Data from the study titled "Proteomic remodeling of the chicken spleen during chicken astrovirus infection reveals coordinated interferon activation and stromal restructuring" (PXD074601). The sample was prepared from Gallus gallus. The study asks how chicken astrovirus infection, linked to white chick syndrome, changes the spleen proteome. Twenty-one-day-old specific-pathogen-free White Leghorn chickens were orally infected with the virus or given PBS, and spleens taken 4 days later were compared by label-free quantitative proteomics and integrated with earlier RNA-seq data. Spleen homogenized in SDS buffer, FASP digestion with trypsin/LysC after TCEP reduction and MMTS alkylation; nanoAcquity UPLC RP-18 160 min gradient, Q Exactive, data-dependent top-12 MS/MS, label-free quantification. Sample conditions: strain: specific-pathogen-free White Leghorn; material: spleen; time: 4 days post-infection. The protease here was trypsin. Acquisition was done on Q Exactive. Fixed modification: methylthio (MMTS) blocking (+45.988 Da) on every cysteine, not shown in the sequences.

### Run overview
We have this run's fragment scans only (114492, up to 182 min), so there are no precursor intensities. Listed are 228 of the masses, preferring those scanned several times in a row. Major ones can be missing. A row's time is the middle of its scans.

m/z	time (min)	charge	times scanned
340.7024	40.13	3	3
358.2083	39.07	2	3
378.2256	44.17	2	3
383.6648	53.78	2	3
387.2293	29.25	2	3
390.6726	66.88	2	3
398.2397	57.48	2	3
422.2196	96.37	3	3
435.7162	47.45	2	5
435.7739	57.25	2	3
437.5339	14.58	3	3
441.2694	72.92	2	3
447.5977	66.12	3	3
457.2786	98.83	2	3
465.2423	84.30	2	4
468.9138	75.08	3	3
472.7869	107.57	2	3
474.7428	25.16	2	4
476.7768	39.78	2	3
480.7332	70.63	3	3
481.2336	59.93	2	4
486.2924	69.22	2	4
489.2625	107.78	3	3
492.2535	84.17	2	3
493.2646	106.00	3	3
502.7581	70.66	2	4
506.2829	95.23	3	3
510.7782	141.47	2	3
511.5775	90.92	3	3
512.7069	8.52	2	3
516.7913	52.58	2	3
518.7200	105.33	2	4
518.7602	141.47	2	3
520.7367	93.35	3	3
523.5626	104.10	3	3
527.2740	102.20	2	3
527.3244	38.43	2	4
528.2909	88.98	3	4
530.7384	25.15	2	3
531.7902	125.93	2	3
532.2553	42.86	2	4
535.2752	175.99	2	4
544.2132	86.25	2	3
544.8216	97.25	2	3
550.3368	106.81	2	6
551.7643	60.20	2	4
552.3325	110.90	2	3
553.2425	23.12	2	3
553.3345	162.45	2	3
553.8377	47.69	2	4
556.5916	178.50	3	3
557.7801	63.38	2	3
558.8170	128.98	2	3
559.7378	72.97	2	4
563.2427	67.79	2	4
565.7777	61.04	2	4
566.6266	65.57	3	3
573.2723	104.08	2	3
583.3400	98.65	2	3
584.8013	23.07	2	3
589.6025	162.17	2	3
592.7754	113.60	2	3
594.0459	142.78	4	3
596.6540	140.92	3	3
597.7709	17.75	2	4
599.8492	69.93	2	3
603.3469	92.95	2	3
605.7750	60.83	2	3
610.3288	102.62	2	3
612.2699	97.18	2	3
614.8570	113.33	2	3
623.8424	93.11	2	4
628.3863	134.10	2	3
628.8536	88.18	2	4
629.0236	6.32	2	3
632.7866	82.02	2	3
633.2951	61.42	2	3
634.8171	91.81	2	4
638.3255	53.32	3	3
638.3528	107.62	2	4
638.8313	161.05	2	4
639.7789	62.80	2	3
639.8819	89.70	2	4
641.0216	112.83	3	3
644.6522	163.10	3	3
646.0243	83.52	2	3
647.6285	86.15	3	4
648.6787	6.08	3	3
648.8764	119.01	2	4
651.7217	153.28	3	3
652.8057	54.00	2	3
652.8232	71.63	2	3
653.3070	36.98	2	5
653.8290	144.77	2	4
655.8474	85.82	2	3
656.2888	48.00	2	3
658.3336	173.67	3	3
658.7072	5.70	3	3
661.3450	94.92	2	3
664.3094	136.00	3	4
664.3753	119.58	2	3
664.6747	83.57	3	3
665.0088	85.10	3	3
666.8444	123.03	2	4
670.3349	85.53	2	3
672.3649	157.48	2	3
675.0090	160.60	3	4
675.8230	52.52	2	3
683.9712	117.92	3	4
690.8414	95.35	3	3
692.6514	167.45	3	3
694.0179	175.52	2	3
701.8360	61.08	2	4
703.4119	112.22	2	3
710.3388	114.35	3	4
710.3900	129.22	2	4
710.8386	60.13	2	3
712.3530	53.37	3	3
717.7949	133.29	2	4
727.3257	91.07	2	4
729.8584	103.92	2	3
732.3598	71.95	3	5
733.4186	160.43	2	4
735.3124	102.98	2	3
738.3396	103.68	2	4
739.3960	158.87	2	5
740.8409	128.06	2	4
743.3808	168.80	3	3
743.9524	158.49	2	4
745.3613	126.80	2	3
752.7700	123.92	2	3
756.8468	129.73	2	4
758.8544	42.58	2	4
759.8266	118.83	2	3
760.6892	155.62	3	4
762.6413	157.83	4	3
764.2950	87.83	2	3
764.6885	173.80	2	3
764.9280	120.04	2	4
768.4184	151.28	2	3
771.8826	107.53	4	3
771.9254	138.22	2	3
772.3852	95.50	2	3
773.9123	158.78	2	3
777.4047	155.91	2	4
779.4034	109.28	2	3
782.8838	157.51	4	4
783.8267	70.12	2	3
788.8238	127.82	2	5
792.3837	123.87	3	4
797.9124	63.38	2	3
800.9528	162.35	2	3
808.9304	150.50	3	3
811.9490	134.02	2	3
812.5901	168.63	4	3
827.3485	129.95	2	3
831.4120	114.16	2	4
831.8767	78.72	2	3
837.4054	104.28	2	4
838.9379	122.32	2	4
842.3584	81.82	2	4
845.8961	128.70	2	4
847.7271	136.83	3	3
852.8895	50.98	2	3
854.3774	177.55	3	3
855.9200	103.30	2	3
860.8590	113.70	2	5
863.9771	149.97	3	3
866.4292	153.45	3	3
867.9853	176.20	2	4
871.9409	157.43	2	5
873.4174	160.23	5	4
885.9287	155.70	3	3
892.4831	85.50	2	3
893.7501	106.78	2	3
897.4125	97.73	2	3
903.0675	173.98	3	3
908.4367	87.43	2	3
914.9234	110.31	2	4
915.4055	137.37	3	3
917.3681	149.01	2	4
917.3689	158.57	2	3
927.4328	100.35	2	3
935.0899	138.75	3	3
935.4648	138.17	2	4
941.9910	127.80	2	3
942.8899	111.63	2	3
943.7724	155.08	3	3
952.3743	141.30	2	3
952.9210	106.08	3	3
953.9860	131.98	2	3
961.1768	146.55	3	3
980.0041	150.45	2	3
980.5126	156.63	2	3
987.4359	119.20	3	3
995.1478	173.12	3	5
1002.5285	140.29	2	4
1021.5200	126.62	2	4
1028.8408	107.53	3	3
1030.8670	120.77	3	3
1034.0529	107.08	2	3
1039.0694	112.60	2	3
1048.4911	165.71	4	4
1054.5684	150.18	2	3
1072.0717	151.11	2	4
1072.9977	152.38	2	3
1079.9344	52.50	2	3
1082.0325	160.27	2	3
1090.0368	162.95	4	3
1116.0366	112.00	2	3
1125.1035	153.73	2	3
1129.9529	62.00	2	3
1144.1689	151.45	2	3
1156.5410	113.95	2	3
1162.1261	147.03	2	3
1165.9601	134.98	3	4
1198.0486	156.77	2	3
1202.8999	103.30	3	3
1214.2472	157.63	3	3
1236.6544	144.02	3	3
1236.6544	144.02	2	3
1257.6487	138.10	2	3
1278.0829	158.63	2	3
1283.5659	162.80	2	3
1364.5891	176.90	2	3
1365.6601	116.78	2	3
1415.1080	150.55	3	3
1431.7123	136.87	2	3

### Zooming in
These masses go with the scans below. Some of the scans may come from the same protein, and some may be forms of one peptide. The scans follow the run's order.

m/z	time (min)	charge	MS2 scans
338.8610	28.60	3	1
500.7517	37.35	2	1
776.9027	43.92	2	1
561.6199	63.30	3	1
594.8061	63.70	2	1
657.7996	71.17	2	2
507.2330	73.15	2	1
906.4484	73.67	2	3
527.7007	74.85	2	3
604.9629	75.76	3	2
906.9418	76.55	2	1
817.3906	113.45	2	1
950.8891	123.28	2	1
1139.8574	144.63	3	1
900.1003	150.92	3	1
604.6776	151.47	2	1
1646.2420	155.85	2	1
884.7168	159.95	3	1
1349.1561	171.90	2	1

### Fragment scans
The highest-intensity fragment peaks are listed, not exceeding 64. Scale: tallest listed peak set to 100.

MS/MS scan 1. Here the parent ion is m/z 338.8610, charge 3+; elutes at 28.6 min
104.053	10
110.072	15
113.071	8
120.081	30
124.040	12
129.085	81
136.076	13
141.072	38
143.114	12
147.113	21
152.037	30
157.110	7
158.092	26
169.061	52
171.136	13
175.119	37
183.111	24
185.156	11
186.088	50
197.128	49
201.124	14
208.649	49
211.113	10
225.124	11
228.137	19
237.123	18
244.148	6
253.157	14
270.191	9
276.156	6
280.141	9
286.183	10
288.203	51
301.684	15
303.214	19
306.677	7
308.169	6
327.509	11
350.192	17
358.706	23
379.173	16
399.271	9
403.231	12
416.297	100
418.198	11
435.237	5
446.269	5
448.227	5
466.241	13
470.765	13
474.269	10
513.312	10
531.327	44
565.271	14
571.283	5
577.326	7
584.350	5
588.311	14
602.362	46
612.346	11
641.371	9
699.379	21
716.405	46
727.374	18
Assignment: GQLNADLRK (0.99)
Source protein: Tubulin beta-7 chain (P09244)
Fragment assignments: {"147.113": "y1", "158.092": "a2", "169.061": "b2-NH3", "186.088": "b2", "228.137": "internal LN", "270.191": "internal LR", "301.684": "y5²⁺", "303.214": "y2", "350.192": "y6-NH3²⁺", "358.706": "y6²⁺", "399.271": "y3-NH3", "416.297": "y3", "466.241": "b5-H2O", "470.765": "y8-NH3²⁺", "513.312": "y4-H2O", "531.327": "y4", "584.350": "y5-H2O", "602.362": "y5", "699.379": "y6-NH3", "716.405": "y6"}

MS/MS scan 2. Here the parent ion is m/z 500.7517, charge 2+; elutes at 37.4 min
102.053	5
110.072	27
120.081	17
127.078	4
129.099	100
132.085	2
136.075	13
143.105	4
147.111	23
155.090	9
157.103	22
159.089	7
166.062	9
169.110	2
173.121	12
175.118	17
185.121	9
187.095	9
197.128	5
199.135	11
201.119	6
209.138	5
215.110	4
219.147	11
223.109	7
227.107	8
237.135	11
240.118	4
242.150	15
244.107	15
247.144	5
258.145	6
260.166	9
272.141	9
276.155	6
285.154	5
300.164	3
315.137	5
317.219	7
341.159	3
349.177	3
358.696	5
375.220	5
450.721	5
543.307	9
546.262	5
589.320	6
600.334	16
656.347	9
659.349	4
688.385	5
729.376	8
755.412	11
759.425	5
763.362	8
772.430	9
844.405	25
Assignment: GVDEGPEGLK (0.99)
Source protein: Glycerol-3-phosphate dehydrogenase [NAD(+)] (GPD1L2, A0A8V0ZEK2)
Fragment assignments: {"147.111": "y1", "317.219": "y3", "543.307": "y5", "600.334": "y6", "729.376": "y7", "844.405": "y8"}

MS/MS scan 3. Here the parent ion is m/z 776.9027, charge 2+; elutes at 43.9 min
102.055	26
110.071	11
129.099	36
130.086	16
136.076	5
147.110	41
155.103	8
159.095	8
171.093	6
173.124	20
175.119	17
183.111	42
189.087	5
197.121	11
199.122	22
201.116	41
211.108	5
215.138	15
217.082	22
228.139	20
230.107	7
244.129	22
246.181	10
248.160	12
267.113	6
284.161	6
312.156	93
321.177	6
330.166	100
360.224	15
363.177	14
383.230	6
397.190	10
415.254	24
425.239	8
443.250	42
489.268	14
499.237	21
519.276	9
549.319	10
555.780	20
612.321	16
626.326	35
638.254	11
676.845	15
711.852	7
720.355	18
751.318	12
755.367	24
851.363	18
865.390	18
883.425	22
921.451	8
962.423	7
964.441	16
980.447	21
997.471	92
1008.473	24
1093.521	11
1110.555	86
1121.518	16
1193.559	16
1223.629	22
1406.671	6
Assignment: LSEIINQEHENVK (0.99)
Source protein: Glycerol-3-phosphate dehydrogenase [NAD(+)] (GPD1L2, A0A8V0ZEK2)
Fragment assignments: {"102.055": "Imm-E", "110.071": "Imm-H", "130.086": "y1-NH3", "147.110": "y1", "183.111": "b2-H2O", "189.087": "internal SE-CO", "217.082": "internal SE", "246.181": "y2", "312.156": "b3-H2O", "330.166": "b3", "360.224": "y3", "415.254": "a4", "425.239": "b4-H2O", "443.250": "b4", "489.268": "y4", "499.237": "y8²⁺", "555.780": "y9²⁺", "612.321": "y10²⁺", "626.326": "y5", "676.845": "y11²⁺", "711.852": "y12-NH3²⁺", "720.355": "y12²⁺", "755.367": "y6", "883.425": "y7", "980.447": "y8-NH3", "997.471": "y8", "1093.521": "y9-NH3", "1110.555": "y9", "1223.629": "y10", "1406.671": "b12"}

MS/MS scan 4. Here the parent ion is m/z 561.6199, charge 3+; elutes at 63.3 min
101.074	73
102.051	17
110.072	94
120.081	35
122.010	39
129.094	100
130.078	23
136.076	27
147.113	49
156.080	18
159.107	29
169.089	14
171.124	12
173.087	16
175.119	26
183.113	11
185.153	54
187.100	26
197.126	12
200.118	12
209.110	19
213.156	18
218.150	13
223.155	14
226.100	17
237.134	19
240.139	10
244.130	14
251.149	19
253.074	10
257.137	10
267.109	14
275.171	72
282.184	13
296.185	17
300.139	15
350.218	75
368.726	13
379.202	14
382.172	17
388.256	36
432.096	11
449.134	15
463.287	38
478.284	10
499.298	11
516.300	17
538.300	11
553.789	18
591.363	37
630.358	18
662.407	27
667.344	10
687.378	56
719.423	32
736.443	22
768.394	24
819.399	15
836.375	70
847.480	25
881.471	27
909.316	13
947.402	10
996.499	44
Assignment: IVHIQAGQCGNQIGAK (0.50) or IVHLQAGQCGNQIGAK (0.50)
Source protein: Tubulin beta-7 chain (P09244)
Fragment assignments (top candidate): {"110.072": "Imm-H", "147.113": "y1", "218.150": "y2", "275.171": "y3", "296.185": "b5²⁺", "350.218": "b3", "388.256": "y4", "591.363": "b5", "630.358": "y6", "687.378": "y7", "719.423": "b7", "836.375": "y8", "847.480": "b8", "947.402": "y9-NH3"}

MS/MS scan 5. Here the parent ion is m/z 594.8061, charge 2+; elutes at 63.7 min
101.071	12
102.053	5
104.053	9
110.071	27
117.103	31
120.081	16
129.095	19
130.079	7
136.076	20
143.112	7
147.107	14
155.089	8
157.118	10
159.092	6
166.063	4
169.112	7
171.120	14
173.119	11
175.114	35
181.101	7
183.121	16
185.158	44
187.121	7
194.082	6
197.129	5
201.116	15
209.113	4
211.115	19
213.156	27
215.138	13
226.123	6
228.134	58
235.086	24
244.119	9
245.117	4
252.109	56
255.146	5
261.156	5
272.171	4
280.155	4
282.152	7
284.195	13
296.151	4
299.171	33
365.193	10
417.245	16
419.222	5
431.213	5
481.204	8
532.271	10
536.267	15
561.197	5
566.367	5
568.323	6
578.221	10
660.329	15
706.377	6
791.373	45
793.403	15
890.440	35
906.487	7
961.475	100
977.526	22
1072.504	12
Assignment: VQAVMQDLER (0.99)
Source protein: Large ribosomal subunit protein mL64 (GADD45GIP1, A0A8V0XK47)
Fragment assignments: {"101.071": "Imm-Q", "104.053": "Imm-M", "228.134": "b2", "299.171": "b3", "417.245": "y3", "532.271": "y4", "536.267": "y9-H2O²⁺", "660.329": "y5", "791.373": "y6", "890.440": "y7", "961.475": "y8", "1072.504": "y9-NH3"}
Apparently also in the isolation window: IVALSSSLSNAK/2 at m/z 595.34, with b3 284.195, y4 419.222, y7 706.377, y8 793.403, y9 906.487, y10 977.526

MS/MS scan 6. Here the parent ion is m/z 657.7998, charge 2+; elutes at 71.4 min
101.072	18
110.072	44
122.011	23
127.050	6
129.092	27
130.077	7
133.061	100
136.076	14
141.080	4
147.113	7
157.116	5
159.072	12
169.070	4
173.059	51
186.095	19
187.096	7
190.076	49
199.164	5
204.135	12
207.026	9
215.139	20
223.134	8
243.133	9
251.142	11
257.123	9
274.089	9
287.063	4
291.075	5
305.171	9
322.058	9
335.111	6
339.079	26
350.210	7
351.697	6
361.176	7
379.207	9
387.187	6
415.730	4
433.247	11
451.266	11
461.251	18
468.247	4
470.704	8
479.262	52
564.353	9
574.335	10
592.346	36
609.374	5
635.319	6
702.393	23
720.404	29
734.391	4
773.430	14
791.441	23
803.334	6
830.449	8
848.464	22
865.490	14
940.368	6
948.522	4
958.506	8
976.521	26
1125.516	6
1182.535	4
Assignment: EIVHIQAGQCGN (0.50) or EIVHLQAGQCGN (0.50)
Source protein: Tubulin beta-7 chain (P09244)
Fragment assignments (top candidate): {"101.072": "Imm-Q", "110.072": "Imm-H", "133.061": "y1", "207.026": "internal CG", "215.139": "a2", "243.133": "b2", "257.123": "internal QAG", "339.079": "y3", "351.697": "b6-H2O²⁺", "379.207": "internal HIQ", "415.730": "b8-H2O²⁺", "451.266": "a4", "461.251": "b4-H2O", "479.262": "b4", "564.353": "a5", "574.335": "b5-H2O", "592.346": "b5", "702.393": "b6-H2O", "720.404": "b6", "773.430": "b7-H2O", "791.441": "b7", "830.449": "b8-H2O", "848.464": "b8", "948.522": "a9", "958.506": "b9-H2O", "976.521": "b9", "1125.516": "b10", "1182.535": "b11"}

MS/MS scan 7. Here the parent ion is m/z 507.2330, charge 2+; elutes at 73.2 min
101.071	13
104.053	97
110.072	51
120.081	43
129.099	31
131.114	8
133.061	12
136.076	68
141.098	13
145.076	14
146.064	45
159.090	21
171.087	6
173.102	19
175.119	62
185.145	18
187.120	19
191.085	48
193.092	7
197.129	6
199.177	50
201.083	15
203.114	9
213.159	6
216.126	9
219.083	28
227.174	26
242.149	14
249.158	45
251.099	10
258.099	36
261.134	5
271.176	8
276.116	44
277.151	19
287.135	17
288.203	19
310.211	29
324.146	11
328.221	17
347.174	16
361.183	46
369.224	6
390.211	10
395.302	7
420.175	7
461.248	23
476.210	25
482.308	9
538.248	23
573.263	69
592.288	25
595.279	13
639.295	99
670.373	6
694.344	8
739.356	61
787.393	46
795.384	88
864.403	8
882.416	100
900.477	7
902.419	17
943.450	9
Assignment: MSGVTTCLR (0.99)
Source protein: Tubulin beta-7 chain (P09244)
Fragment assignments: {"104.053": "Imm-M", "175.119": "y1", "191.085": "a2", "219.083": "b2", "271.176": "y2-NH3", "288.203": "y2", "420.175": "y3-NH3", "538.248": "y4", "639.295": "y5", "795.384": "y7", "864.403": "y8-H2O", "882.416": "y8"}

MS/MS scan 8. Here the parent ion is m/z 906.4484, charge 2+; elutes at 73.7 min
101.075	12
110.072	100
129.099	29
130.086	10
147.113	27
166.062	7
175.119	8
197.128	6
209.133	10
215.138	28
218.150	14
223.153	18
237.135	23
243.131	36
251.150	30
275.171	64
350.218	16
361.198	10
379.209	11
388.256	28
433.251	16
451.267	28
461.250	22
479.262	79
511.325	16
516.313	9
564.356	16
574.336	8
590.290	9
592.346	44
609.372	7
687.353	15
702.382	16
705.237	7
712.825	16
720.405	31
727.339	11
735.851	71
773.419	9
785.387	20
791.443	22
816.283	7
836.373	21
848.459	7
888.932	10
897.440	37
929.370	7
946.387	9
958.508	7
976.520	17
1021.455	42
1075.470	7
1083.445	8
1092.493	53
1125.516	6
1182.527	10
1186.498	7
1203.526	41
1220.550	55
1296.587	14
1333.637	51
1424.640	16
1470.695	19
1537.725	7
Assignment: EIVHIQAGQCGNQIGAK (0.50) or EIVHLQAGQCGNQIGAK (0.50)
Source protein: Tubulin beta-7 chain (P09244)
Fragment assignments (top candidate): {"110.072": "Imm-H", "130.086": "y1-NH3", "147.113": "y1", "215.138": "a2", "218.150": "y2", "223.153": "internal HI-CO", "237.135": "internal VH", "243.131": "b2", "251.150": "internal HI", "275.171": "y3", "350.218": "internal IVH", "379.209": "internal HIQ", "388.256": "y4", "451.267": "a4", "461.250": "b4-H2O", "479.262": "b4", "516.313": "y5", "574.336": "b5-H2O", "592.346": "b5", "712.825": "b13²⁺", "720.405": "b6", "727.339": "y14-NH3²⁺", "735.851": "y14²⁺", "785.387": "y15²⁺", "791.443": "b7", "836.373": "y8", "848.459": "b8", "897.440": "prec-H2O²⁺", "958.508": "b9-H2O", "976.520": "b9", "1021.455": "y10", "1075.470": "y11-NH3", "1092.493": "y11", "1125.516": "b10", "1203.526": "y12-NH3", "1220.550": "y12", "1296.587": "b12", "1333.637": "y13", "1424.640": "b13", "1470.695": "y14", "1537.725": "b14"}

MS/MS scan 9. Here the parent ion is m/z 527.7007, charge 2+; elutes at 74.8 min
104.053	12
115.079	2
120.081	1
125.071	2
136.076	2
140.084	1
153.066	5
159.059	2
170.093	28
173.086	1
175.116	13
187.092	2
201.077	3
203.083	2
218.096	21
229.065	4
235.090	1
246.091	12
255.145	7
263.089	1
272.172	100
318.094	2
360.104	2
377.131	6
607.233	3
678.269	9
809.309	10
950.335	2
Assignment: NMMAACDPR (0.99)
Source protein: Tubulin beta-7 chain (P09244)
Fragment assignments: {"104.053": "Imm-M", "175.116": "y1", "203.083": "internal MA", "218.096": "a2", "229.065": "b2-NH3", "246.091": "b2", "255.145": "y2-NH3", "263.089": "internal MM", "272.172": "y2", "360.104": "b3-NH3", "377.131": "b3", "607.233": "y5", "678.269": "y6", "809.309": "y7"}

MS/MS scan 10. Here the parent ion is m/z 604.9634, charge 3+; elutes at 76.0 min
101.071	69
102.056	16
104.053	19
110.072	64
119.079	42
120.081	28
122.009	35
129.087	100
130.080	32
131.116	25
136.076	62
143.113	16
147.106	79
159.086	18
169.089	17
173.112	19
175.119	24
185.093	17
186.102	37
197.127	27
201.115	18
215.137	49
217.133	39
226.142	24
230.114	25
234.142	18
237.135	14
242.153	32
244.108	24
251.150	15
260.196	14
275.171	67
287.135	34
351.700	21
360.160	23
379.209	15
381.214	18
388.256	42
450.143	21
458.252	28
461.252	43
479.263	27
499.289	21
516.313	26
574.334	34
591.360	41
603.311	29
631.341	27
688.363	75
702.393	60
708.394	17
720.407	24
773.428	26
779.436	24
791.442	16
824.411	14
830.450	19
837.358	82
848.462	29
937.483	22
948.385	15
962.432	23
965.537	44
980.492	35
Assignment: EIVHIQAGQCGN[Deamidated]QIGAK (0.50) or EIVHLQAGQCGN[Deamidated]QIGAK (0.50)
Source protein: Tubulin beta-7 chain (P09244)
Fragment assignments (top candidate): {"101.071": "Imm-Q", "102.056": "a1", "110.072": "Imm-H", "215.137": "a2", "275.171": "y3", "351.700": "b6-H2O²⁺", "379.209": "internal HIQ", "388.256": "y4", "461.252": "b4-H2O", "479.263": "b4", "499.289": "y5-NH3", "516.313": "y5", "574.334": "b5-H2O", "631.341": "y6", "688.363": "y7", "702.393": "b6-H2O", "720.407": "b6", "773.428": "b7-H2O", "791.442": "b7", "830.450": "b8-H2O", "837.358": "y8", "848.462": "b8", "948.385": "y9-NH3"}

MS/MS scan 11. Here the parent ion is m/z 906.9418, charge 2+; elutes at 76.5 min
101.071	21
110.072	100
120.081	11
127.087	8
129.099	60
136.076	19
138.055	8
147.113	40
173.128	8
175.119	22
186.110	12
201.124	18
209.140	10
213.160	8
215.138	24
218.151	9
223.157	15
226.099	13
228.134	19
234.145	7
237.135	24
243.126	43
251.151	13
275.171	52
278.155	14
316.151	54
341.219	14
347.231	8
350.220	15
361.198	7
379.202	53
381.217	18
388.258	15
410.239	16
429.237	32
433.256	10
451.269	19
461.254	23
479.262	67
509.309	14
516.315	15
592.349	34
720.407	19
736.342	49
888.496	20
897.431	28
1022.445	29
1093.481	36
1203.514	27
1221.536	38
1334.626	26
Assignment: EIVHIQAGQCGN[Deamidated]QIGAK (0.95)
Source protein: Tubulin beta-7 chain (P09244)
Fragment assignments: {"101.071": "Imm-Q", "110.072": "Imm-H", "147.113": "y1", "201.124": "y2-NH3", "209.140": "internal VH-CO", "213.160": "internal IV", "215.138": "a2", "218.151": "y2", "223.157": "internal HI-CO", "237.135": "internal VH", "251.151": "internal HI", "275.171": "y3", "350.220": "internal IVH", "388.258": "y4", "451.269": "a4", "461.254": "b4-H2O", "479.262": "b4", "516.315": "y5", "592.349": "b5", "720.407": "b6", "736.342": "y14²⁺", "1022.445": "y10", "1093.481": "y11", "1221.536": "y12", "1334.626": "y13"}

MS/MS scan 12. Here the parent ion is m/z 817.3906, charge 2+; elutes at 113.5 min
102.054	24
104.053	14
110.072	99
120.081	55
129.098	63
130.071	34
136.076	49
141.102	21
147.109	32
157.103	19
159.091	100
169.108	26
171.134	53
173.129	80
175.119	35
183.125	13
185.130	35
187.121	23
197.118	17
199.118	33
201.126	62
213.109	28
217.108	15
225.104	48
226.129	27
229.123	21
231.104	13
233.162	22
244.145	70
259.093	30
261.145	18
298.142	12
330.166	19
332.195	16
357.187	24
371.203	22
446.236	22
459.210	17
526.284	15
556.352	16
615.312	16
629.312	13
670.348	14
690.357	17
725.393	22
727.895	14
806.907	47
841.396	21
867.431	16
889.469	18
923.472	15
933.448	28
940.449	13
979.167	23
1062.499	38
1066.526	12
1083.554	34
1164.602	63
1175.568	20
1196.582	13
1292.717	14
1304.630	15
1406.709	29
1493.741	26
Assignment: SIEELENEMLNGQK (0.99)
Source protein: Glycerol-3-phosphate dehydrogenase [NAD(+)] (GPD1L2, A0A8V0ZEK2)
Fragment assignments: {"102.054": "Imm-E", "104.053": "Imm-M", "173.129": "a2", "201.126": "b2", "330.166": "b3", "332.195": "y3", "446.236": "y4", "459.210": "b4", "690.357": "y6", "933.448": "y8", "1062.499": "y9", "1175.568": "y10", "1304.630": "y11"}

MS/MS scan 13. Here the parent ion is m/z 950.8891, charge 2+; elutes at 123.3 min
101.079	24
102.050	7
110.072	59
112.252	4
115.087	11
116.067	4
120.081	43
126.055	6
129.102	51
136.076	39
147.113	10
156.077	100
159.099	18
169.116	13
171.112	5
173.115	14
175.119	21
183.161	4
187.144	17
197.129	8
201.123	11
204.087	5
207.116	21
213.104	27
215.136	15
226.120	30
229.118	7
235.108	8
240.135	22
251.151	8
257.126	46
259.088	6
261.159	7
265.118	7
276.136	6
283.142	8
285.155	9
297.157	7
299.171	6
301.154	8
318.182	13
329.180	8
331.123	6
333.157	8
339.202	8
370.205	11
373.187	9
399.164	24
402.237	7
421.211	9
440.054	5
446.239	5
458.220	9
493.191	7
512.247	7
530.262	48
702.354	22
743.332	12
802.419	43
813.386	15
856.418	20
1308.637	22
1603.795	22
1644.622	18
Assignment: KEAESCDCLQGFQLTH (0.90)
Source protein: Tubulin beta-7 chain (P09244)
Fragment assignments: {"110.072": "Imm-H", "120.081": "Imm-F", "156.077": "y1", "240.135": "b2-H2O", "257.126": "y2", "299.171": "internal LQG", "329.180": "b3", "333.157": "internal QGF", "370.205": "y3", "446.239": "internal LQGF", "458.220": "b4", "702.354": "y6", "813.386": "y7-NH3", "1644.622": "b14"}

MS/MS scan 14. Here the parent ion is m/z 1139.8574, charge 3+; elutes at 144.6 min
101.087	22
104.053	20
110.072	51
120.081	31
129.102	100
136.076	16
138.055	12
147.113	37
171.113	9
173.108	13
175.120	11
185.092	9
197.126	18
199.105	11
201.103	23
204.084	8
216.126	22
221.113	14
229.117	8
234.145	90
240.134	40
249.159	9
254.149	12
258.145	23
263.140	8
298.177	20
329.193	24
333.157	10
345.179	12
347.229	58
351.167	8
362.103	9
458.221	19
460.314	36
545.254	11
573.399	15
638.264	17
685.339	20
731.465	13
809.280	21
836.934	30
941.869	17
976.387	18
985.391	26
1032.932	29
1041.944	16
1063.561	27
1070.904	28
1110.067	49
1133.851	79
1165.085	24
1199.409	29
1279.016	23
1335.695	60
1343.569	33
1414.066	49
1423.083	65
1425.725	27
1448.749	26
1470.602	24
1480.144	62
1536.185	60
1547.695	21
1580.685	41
Assignment: KEAESCDCLQGFQLTHSLGGGTGSGMGTLLISK (0.99)
Source protein: Tubulin beta-7 chain (P09244)
Fragment assignments: {"104.053": "Imm-M", "110.072": "Imm-H", "120.081": "Imm-F", "129.102": "y1-H2O", "147.113": "y1", "171.113": "internal LG", "234.145": "y2", "240.134": "b2-H2O", "258.145": "b2", "333.157": "internal QGF", "347.229": "y3", "458.221": "b4", "460.314": "y4", "545.254": "b5", "573.399": "y5", "731.465": "y7", "809.280": "b7", "836.934": "y18²⁺", "941.869": "b16²⁺", "976.387": "b17-H2O²⁺", "985.391": "b17²⁺", "1032.932": "b18-H2O²⁺", "1041.944": "b18²⁺", "1063.561": "y11", "1110.067": "y23²⁺", "1133.851": "prec-H2O³⁺", "1165.085": "y24-H2O²⁺", "1199.409": "b10", "1335.695": "y15", "1414.066": "b28-H2O²⁺", "1423.083": "b28²⁺", "1448.749": "y16", "1470.602": "b29-H2O²⁺", "1536.185": "b30²⁺", "1580.685": "y31²⁺"}

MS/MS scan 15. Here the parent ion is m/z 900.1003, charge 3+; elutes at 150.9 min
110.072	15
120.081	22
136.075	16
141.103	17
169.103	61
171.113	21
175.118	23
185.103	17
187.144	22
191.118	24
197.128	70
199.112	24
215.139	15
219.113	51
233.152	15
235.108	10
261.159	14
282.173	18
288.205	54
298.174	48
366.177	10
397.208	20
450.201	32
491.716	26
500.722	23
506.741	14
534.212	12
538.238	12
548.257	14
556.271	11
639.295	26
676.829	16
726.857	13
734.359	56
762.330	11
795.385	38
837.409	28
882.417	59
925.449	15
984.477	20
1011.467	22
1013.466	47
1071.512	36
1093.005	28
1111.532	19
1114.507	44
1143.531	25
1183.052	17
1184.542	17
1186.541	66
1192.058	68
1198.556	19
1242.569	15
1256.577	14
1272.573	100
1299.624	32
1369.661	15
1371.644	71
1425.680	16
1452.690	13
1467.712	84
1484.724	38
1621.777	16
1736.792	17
Compared with scan 7, this peptide measures about 1684.83 Da heavier. Recurring here: that scan's y1, y2, y4, y5, y7 and y8.
Assignment: LTTPTYGDLN[Deamidated]HLVSATMSGVTTCLR (0.95)
Source protein: Tubulin beta-7 chain (P09244)
Fragment assignments: {"110.072": "Imm-H", "136.075": "Imm-Y", "175.118": "y1", "187.144": "a2", "197.128": "b2-H2O", "215.139": "b2", "288.205": "y2", "298.174": "b3-H2O", "366.177": "internal LN[Deamidated]H", "538.238": "y4", "639.295": "y5", "795.385": "y7", "882.417": "y8", "925.449": "y17²⁺", "1011.467": "y19²⁺", "1013.466": "y9", "1093.005": "y20²⁺", "1114.507": "y10", "1143.531": "y21²⁺", "1183.052": "y22-H2O²⁺", "1192.058": "y22²⁺", "1242.569": "y23²⁺", "1272.573": "y12", "1371.644": "y13", "1467.712": "y14-NH3", "1484.724": "y14", "1621.777": "y15", "1736.792": "y16"}

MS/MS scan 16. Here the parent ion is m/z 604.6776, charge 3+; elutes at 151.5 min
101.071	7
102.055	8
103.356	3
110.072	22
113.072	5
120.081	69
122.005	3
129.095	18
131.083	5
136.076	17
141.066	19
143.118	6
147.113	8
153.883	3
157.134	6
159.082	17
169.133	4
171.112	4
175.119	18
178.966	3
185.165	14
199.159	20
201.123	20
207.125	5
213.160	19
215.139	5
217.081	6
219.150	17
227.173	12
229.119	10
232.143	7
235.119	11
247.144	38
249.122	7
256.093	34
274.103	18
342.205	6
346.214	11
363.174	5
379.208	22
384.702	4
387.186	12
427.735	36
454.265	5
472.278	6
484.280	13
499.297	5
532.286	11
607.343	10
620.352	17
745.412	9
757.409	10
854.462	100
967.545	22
Assignment: GTDILVFVLPHQFIGR (0.99)
Source protein: Glycerol-3-phosphate dehydrogenase [NAD(+)] (GPD1L2, A0A8V0ZEK2)
Fragment assignments: {"101.071": "Imm-Q", "110.072": "Imm-H", "120.081": "Imm-F", "131.083": "a2", "141.066": "b2-H2O", "143.118": "internal IG-CO", "171.112": "internal IG", "175.119": "y1", "185.165": "internal LV-CO", "201.123": "internal DI-CO", "207.125": "internal PH-CO", "213.160": "internal LV", "217.081": "internal TD", "219.150": "internal VF-CO", "229.119": "internal DI", "232.143": "y2", "235.119": "internal PH", "247.144": "internal VF", "256.093": "b3-H2O", "274.103": "b3", "342.205": "internal DIL", "346.214": "internal VFV", "379.208": "y6²⁺", "387.186": "b4", "427.735": "y7²⁺", "484.280": "y8²⁺", "607.343": "y10²⁺", "620.352": "y5", "757.409": "y6", "854.462": "y7", "967.545": "y8"}

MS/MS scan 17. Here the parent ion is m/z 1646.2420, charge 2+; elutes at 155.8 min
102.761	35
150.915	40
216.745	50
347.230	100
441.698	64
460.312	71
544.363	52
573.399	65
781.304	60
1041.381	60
Assignment: EAESCDCLQGFQLTHSLGGGTGSGMGTLLISK with an M+2 precursor (0.60)
Source protein: Tubulin beta-7 chain (P09244), if the peptide is right
Fragment assignments: {"347.230": "y3", "460.312": "y4", "573.399": "y5"}

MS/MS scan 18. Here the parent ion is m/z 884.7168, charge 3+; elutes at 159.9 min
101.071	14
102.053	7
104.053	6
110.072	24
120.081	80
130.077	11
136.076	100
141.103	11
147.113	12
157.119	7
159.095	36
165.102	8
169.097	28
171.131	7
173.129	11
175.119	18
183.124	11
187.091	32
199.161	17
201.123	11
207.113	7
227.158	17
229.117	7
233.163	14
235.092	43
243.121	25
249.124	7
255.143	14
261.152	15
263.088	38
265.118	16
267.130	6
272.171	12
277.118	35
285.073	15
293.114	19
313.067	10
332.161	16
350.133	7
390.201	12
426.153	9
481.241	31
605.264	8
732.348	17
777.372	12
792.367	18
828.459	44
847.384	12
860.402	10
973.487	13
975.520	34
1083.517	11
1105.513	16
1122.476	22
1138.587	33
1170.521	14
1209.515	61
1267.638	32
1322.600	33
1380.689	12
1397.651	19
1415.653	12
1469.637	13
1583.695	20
Assignment: ICYEGESIQNFISCLQNHPEHV (0.99)
Source protein: Glycerol-3-phosphate dehydrogenase [NAD(+)] (GPD1L2, A0A8V0ZEK2)
Fragment assignments: {"101.071": "Imm-Q", "110.072": "Imm-H", "120.081": "Imm-F", "136.076": "Imm-Y", "173.129": "internal SI-CO", "201.123": "internal SI", "235.092": "a2", "255.143": "y2", "263.088": "b2", "265.118": "internal YE-CO", "285.073": "internal CY-CO", "293.114": "internal YE", "313.067": "internal CY", "350.133": "internal YEG", "426.153": "b3", "481.241": "y4", "605.264": "y10²⁺", "732.348": "y6", "792.367": "y13²⁺", "847.384": "y14-H2O²⁺", "860.402": "y7", "973.487": "y8", "1122.476": "y9", "1209.515": "y10", "1322.600": "y11", "1583.695": "y13"}

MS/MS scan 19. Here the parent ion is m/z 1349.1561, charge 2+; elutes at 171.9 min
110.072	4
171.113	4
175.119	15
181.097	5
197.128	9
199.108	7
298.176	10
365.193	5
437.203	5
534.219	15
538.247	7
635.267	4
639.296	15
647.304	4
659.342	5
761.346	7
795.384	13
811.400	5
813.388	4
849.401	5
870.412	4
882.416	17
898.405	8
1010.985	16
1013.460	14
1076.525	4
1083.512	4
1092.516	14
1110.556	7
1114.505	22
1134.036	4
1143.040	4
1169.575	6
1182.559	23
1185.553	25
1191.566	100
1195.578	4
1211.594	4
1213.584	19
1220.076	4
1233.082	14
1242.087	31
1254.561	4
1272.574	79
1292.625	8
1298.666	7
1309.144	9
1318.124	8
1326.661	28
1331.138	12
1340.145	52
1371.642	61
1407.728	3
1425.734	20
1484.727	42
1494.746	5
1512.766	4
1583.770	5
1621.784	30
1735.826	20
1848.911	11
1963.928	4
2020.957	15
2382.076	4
Against scan 15, the neutral mass is about 0.98 Da lighter. The peaks in common include that scan's y7, y8, y9, y10, y12, y13, y14 and y15. Shifted by that mass, divided by the ion's charge: scan 15's y16 to 1735.826, y19²⁺ to 1010.985, y20²⁺ to 1092.516, y21²⁺ to 1143.040, y22²⁺ to 1191.566.
Assignment: LTTPTYGDLNHLVSATMSGVTTCLR (0.99)
Source protein: Tubulin beta-7 chain (P09244)
Fragment assignments: {"110.072": "Imm-H", "171.113": "internal TP-CO", "175.119": "y1", "181.097": "internal TP-H2O", "197.128": "b2-H2O", "199.108": "internal TP", "298.176": "b3-H2O", "365.193": "internal LNH", "437.203": "y3", "534.219": "internal PTYGD", "538.247": "y4", "639.296": "y5", "647.304": "internal PTYGDL", "659.342": "b6-H2O", "795.384": "y7", "811.400": "y15²⁺", "849.401": "b8", "882.416": "y8", "1010.985": "y19²⁺", "1013.460": "y9", "1076.525": "b10", "1083.512": "y20-H2O²⁺", "1092.516": "y20²⁺", "1114.505": "y10", "1134.036": "y21-H2O²⁺", "1143.040": "y21²⁺", "1182.559": "y22-H2O²⁺", "1191.566": "y22²⁺", "1195.578": "b11-H2O", "1213.584": "b11", "1233.082": "y23-H2O²⁺", "1242.087": "y23²⁺", "1254.561": "y12-H2O", "1272.574": "y12", "1298.666": "a12", "1326.661": "b12", "1340.145": "prec-H2O²⁺", "1371.642": "y13", "1407.728": "b13-H2O", "1425.734": "b13", "1484.727": "y14", "1494.746": "b14-H2O", "1512.766": "b14", "1621.784": "y15", "1735.826": "y16", "1848.911": "y17", "1963.928": "y18", "2020.957": "y19"}

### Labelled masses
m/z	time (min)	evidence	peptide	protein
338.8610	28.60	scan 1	GQLNADLRK	Tubulin beta-7 chain (P09244)
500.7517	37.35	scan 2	GVDEGPEGLK	GPD1L2
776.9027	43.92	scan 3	LSEIINQEHENVK	GPD1L2
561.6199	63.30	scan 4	IVHIQAGQCGNQIGAK (I or L uncertain)	Tubulin beta-7 chain (P09244)
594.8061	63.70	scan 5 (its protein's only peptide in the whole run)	VQAVMQDLER	GADD45GIP1 (rests on one peptide)
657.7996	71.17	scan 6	EIVHIQAGQCGN (I or L uncertain)	Tubulin beta-7 chain (P09244)
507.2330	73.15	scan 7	MSGVTTCLR	Tubulin beta-7 chain (P09244)
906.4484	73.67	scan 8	EIVHIQAGQCGNQIGAK (I or L uncertain)	Tubulin beta-7 chain (P09244)
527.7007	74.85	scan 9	NMMAACDPR	Tubulin beta-7 chain (P09244)
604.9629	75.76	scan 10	EIVHIQAGQCGN[Deamidated]QIGAK (I or L uncertain)	Tubulin beta-7 chain (P09244)
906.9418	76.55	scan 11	EIVHIQAGQCGN[Deamidated]QIGAK	Tubulin beta-7 chain (P09244)
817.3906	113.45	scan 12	SIEELENEMLNGQK	GPD1L2
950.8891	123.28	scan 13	KEAESCDCLQGFQLTH	Tubulin beta-7 chain (P09244)
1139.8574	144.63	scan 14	KEAESCDCLQGFQLTHSLGGGTGSGMGTLLISK	Tubulin beta-7 chain (P09244)
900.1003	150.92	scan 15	LTTPTYGDLN[Deamidated]HLVSATMSGVTTCLR	Tubulin beta-7 chain (P09244)
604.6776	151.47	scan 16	GTDILVFVLPHQFIGR	GPD1L2
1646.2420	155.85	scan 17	EAESCDCLQGFQLTHSLGGGTGSGMGTLLISK with an M+2 precursor (uncertain)	Tubulin beta-7 chain (P09244), if the peptide is right
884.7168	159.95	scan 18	ICYEGESIQNFISCLQNHPEHV	GPD1L2
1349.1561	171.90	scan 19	LTTPTYGDLNHLVSATMSGVTTCLR	Tubulin beta-7 chain (P09244)

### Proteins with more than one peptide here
- Scans 1, 4, 6, 7, 8, 9, 10, 11, 13, 14, 15 and 19: 9 peptides of Tubulin beta-7 chain (P09244). These scans cover residues 3-19, 122-154, 217-241, 244-252 and 298-306 of its 444 residues. Scan 17 may belong here too.
- Scans 2, 3, 12, 16 and 18: 5 peptides of Glycerol-3-phosphate dehydrogenase [NAD(+)] (GPD1L2, A0A8V0ZEK2). These scans cover residues 81-93, 116-131, 152-161, 314-327 and 359-380 of its 380 residues.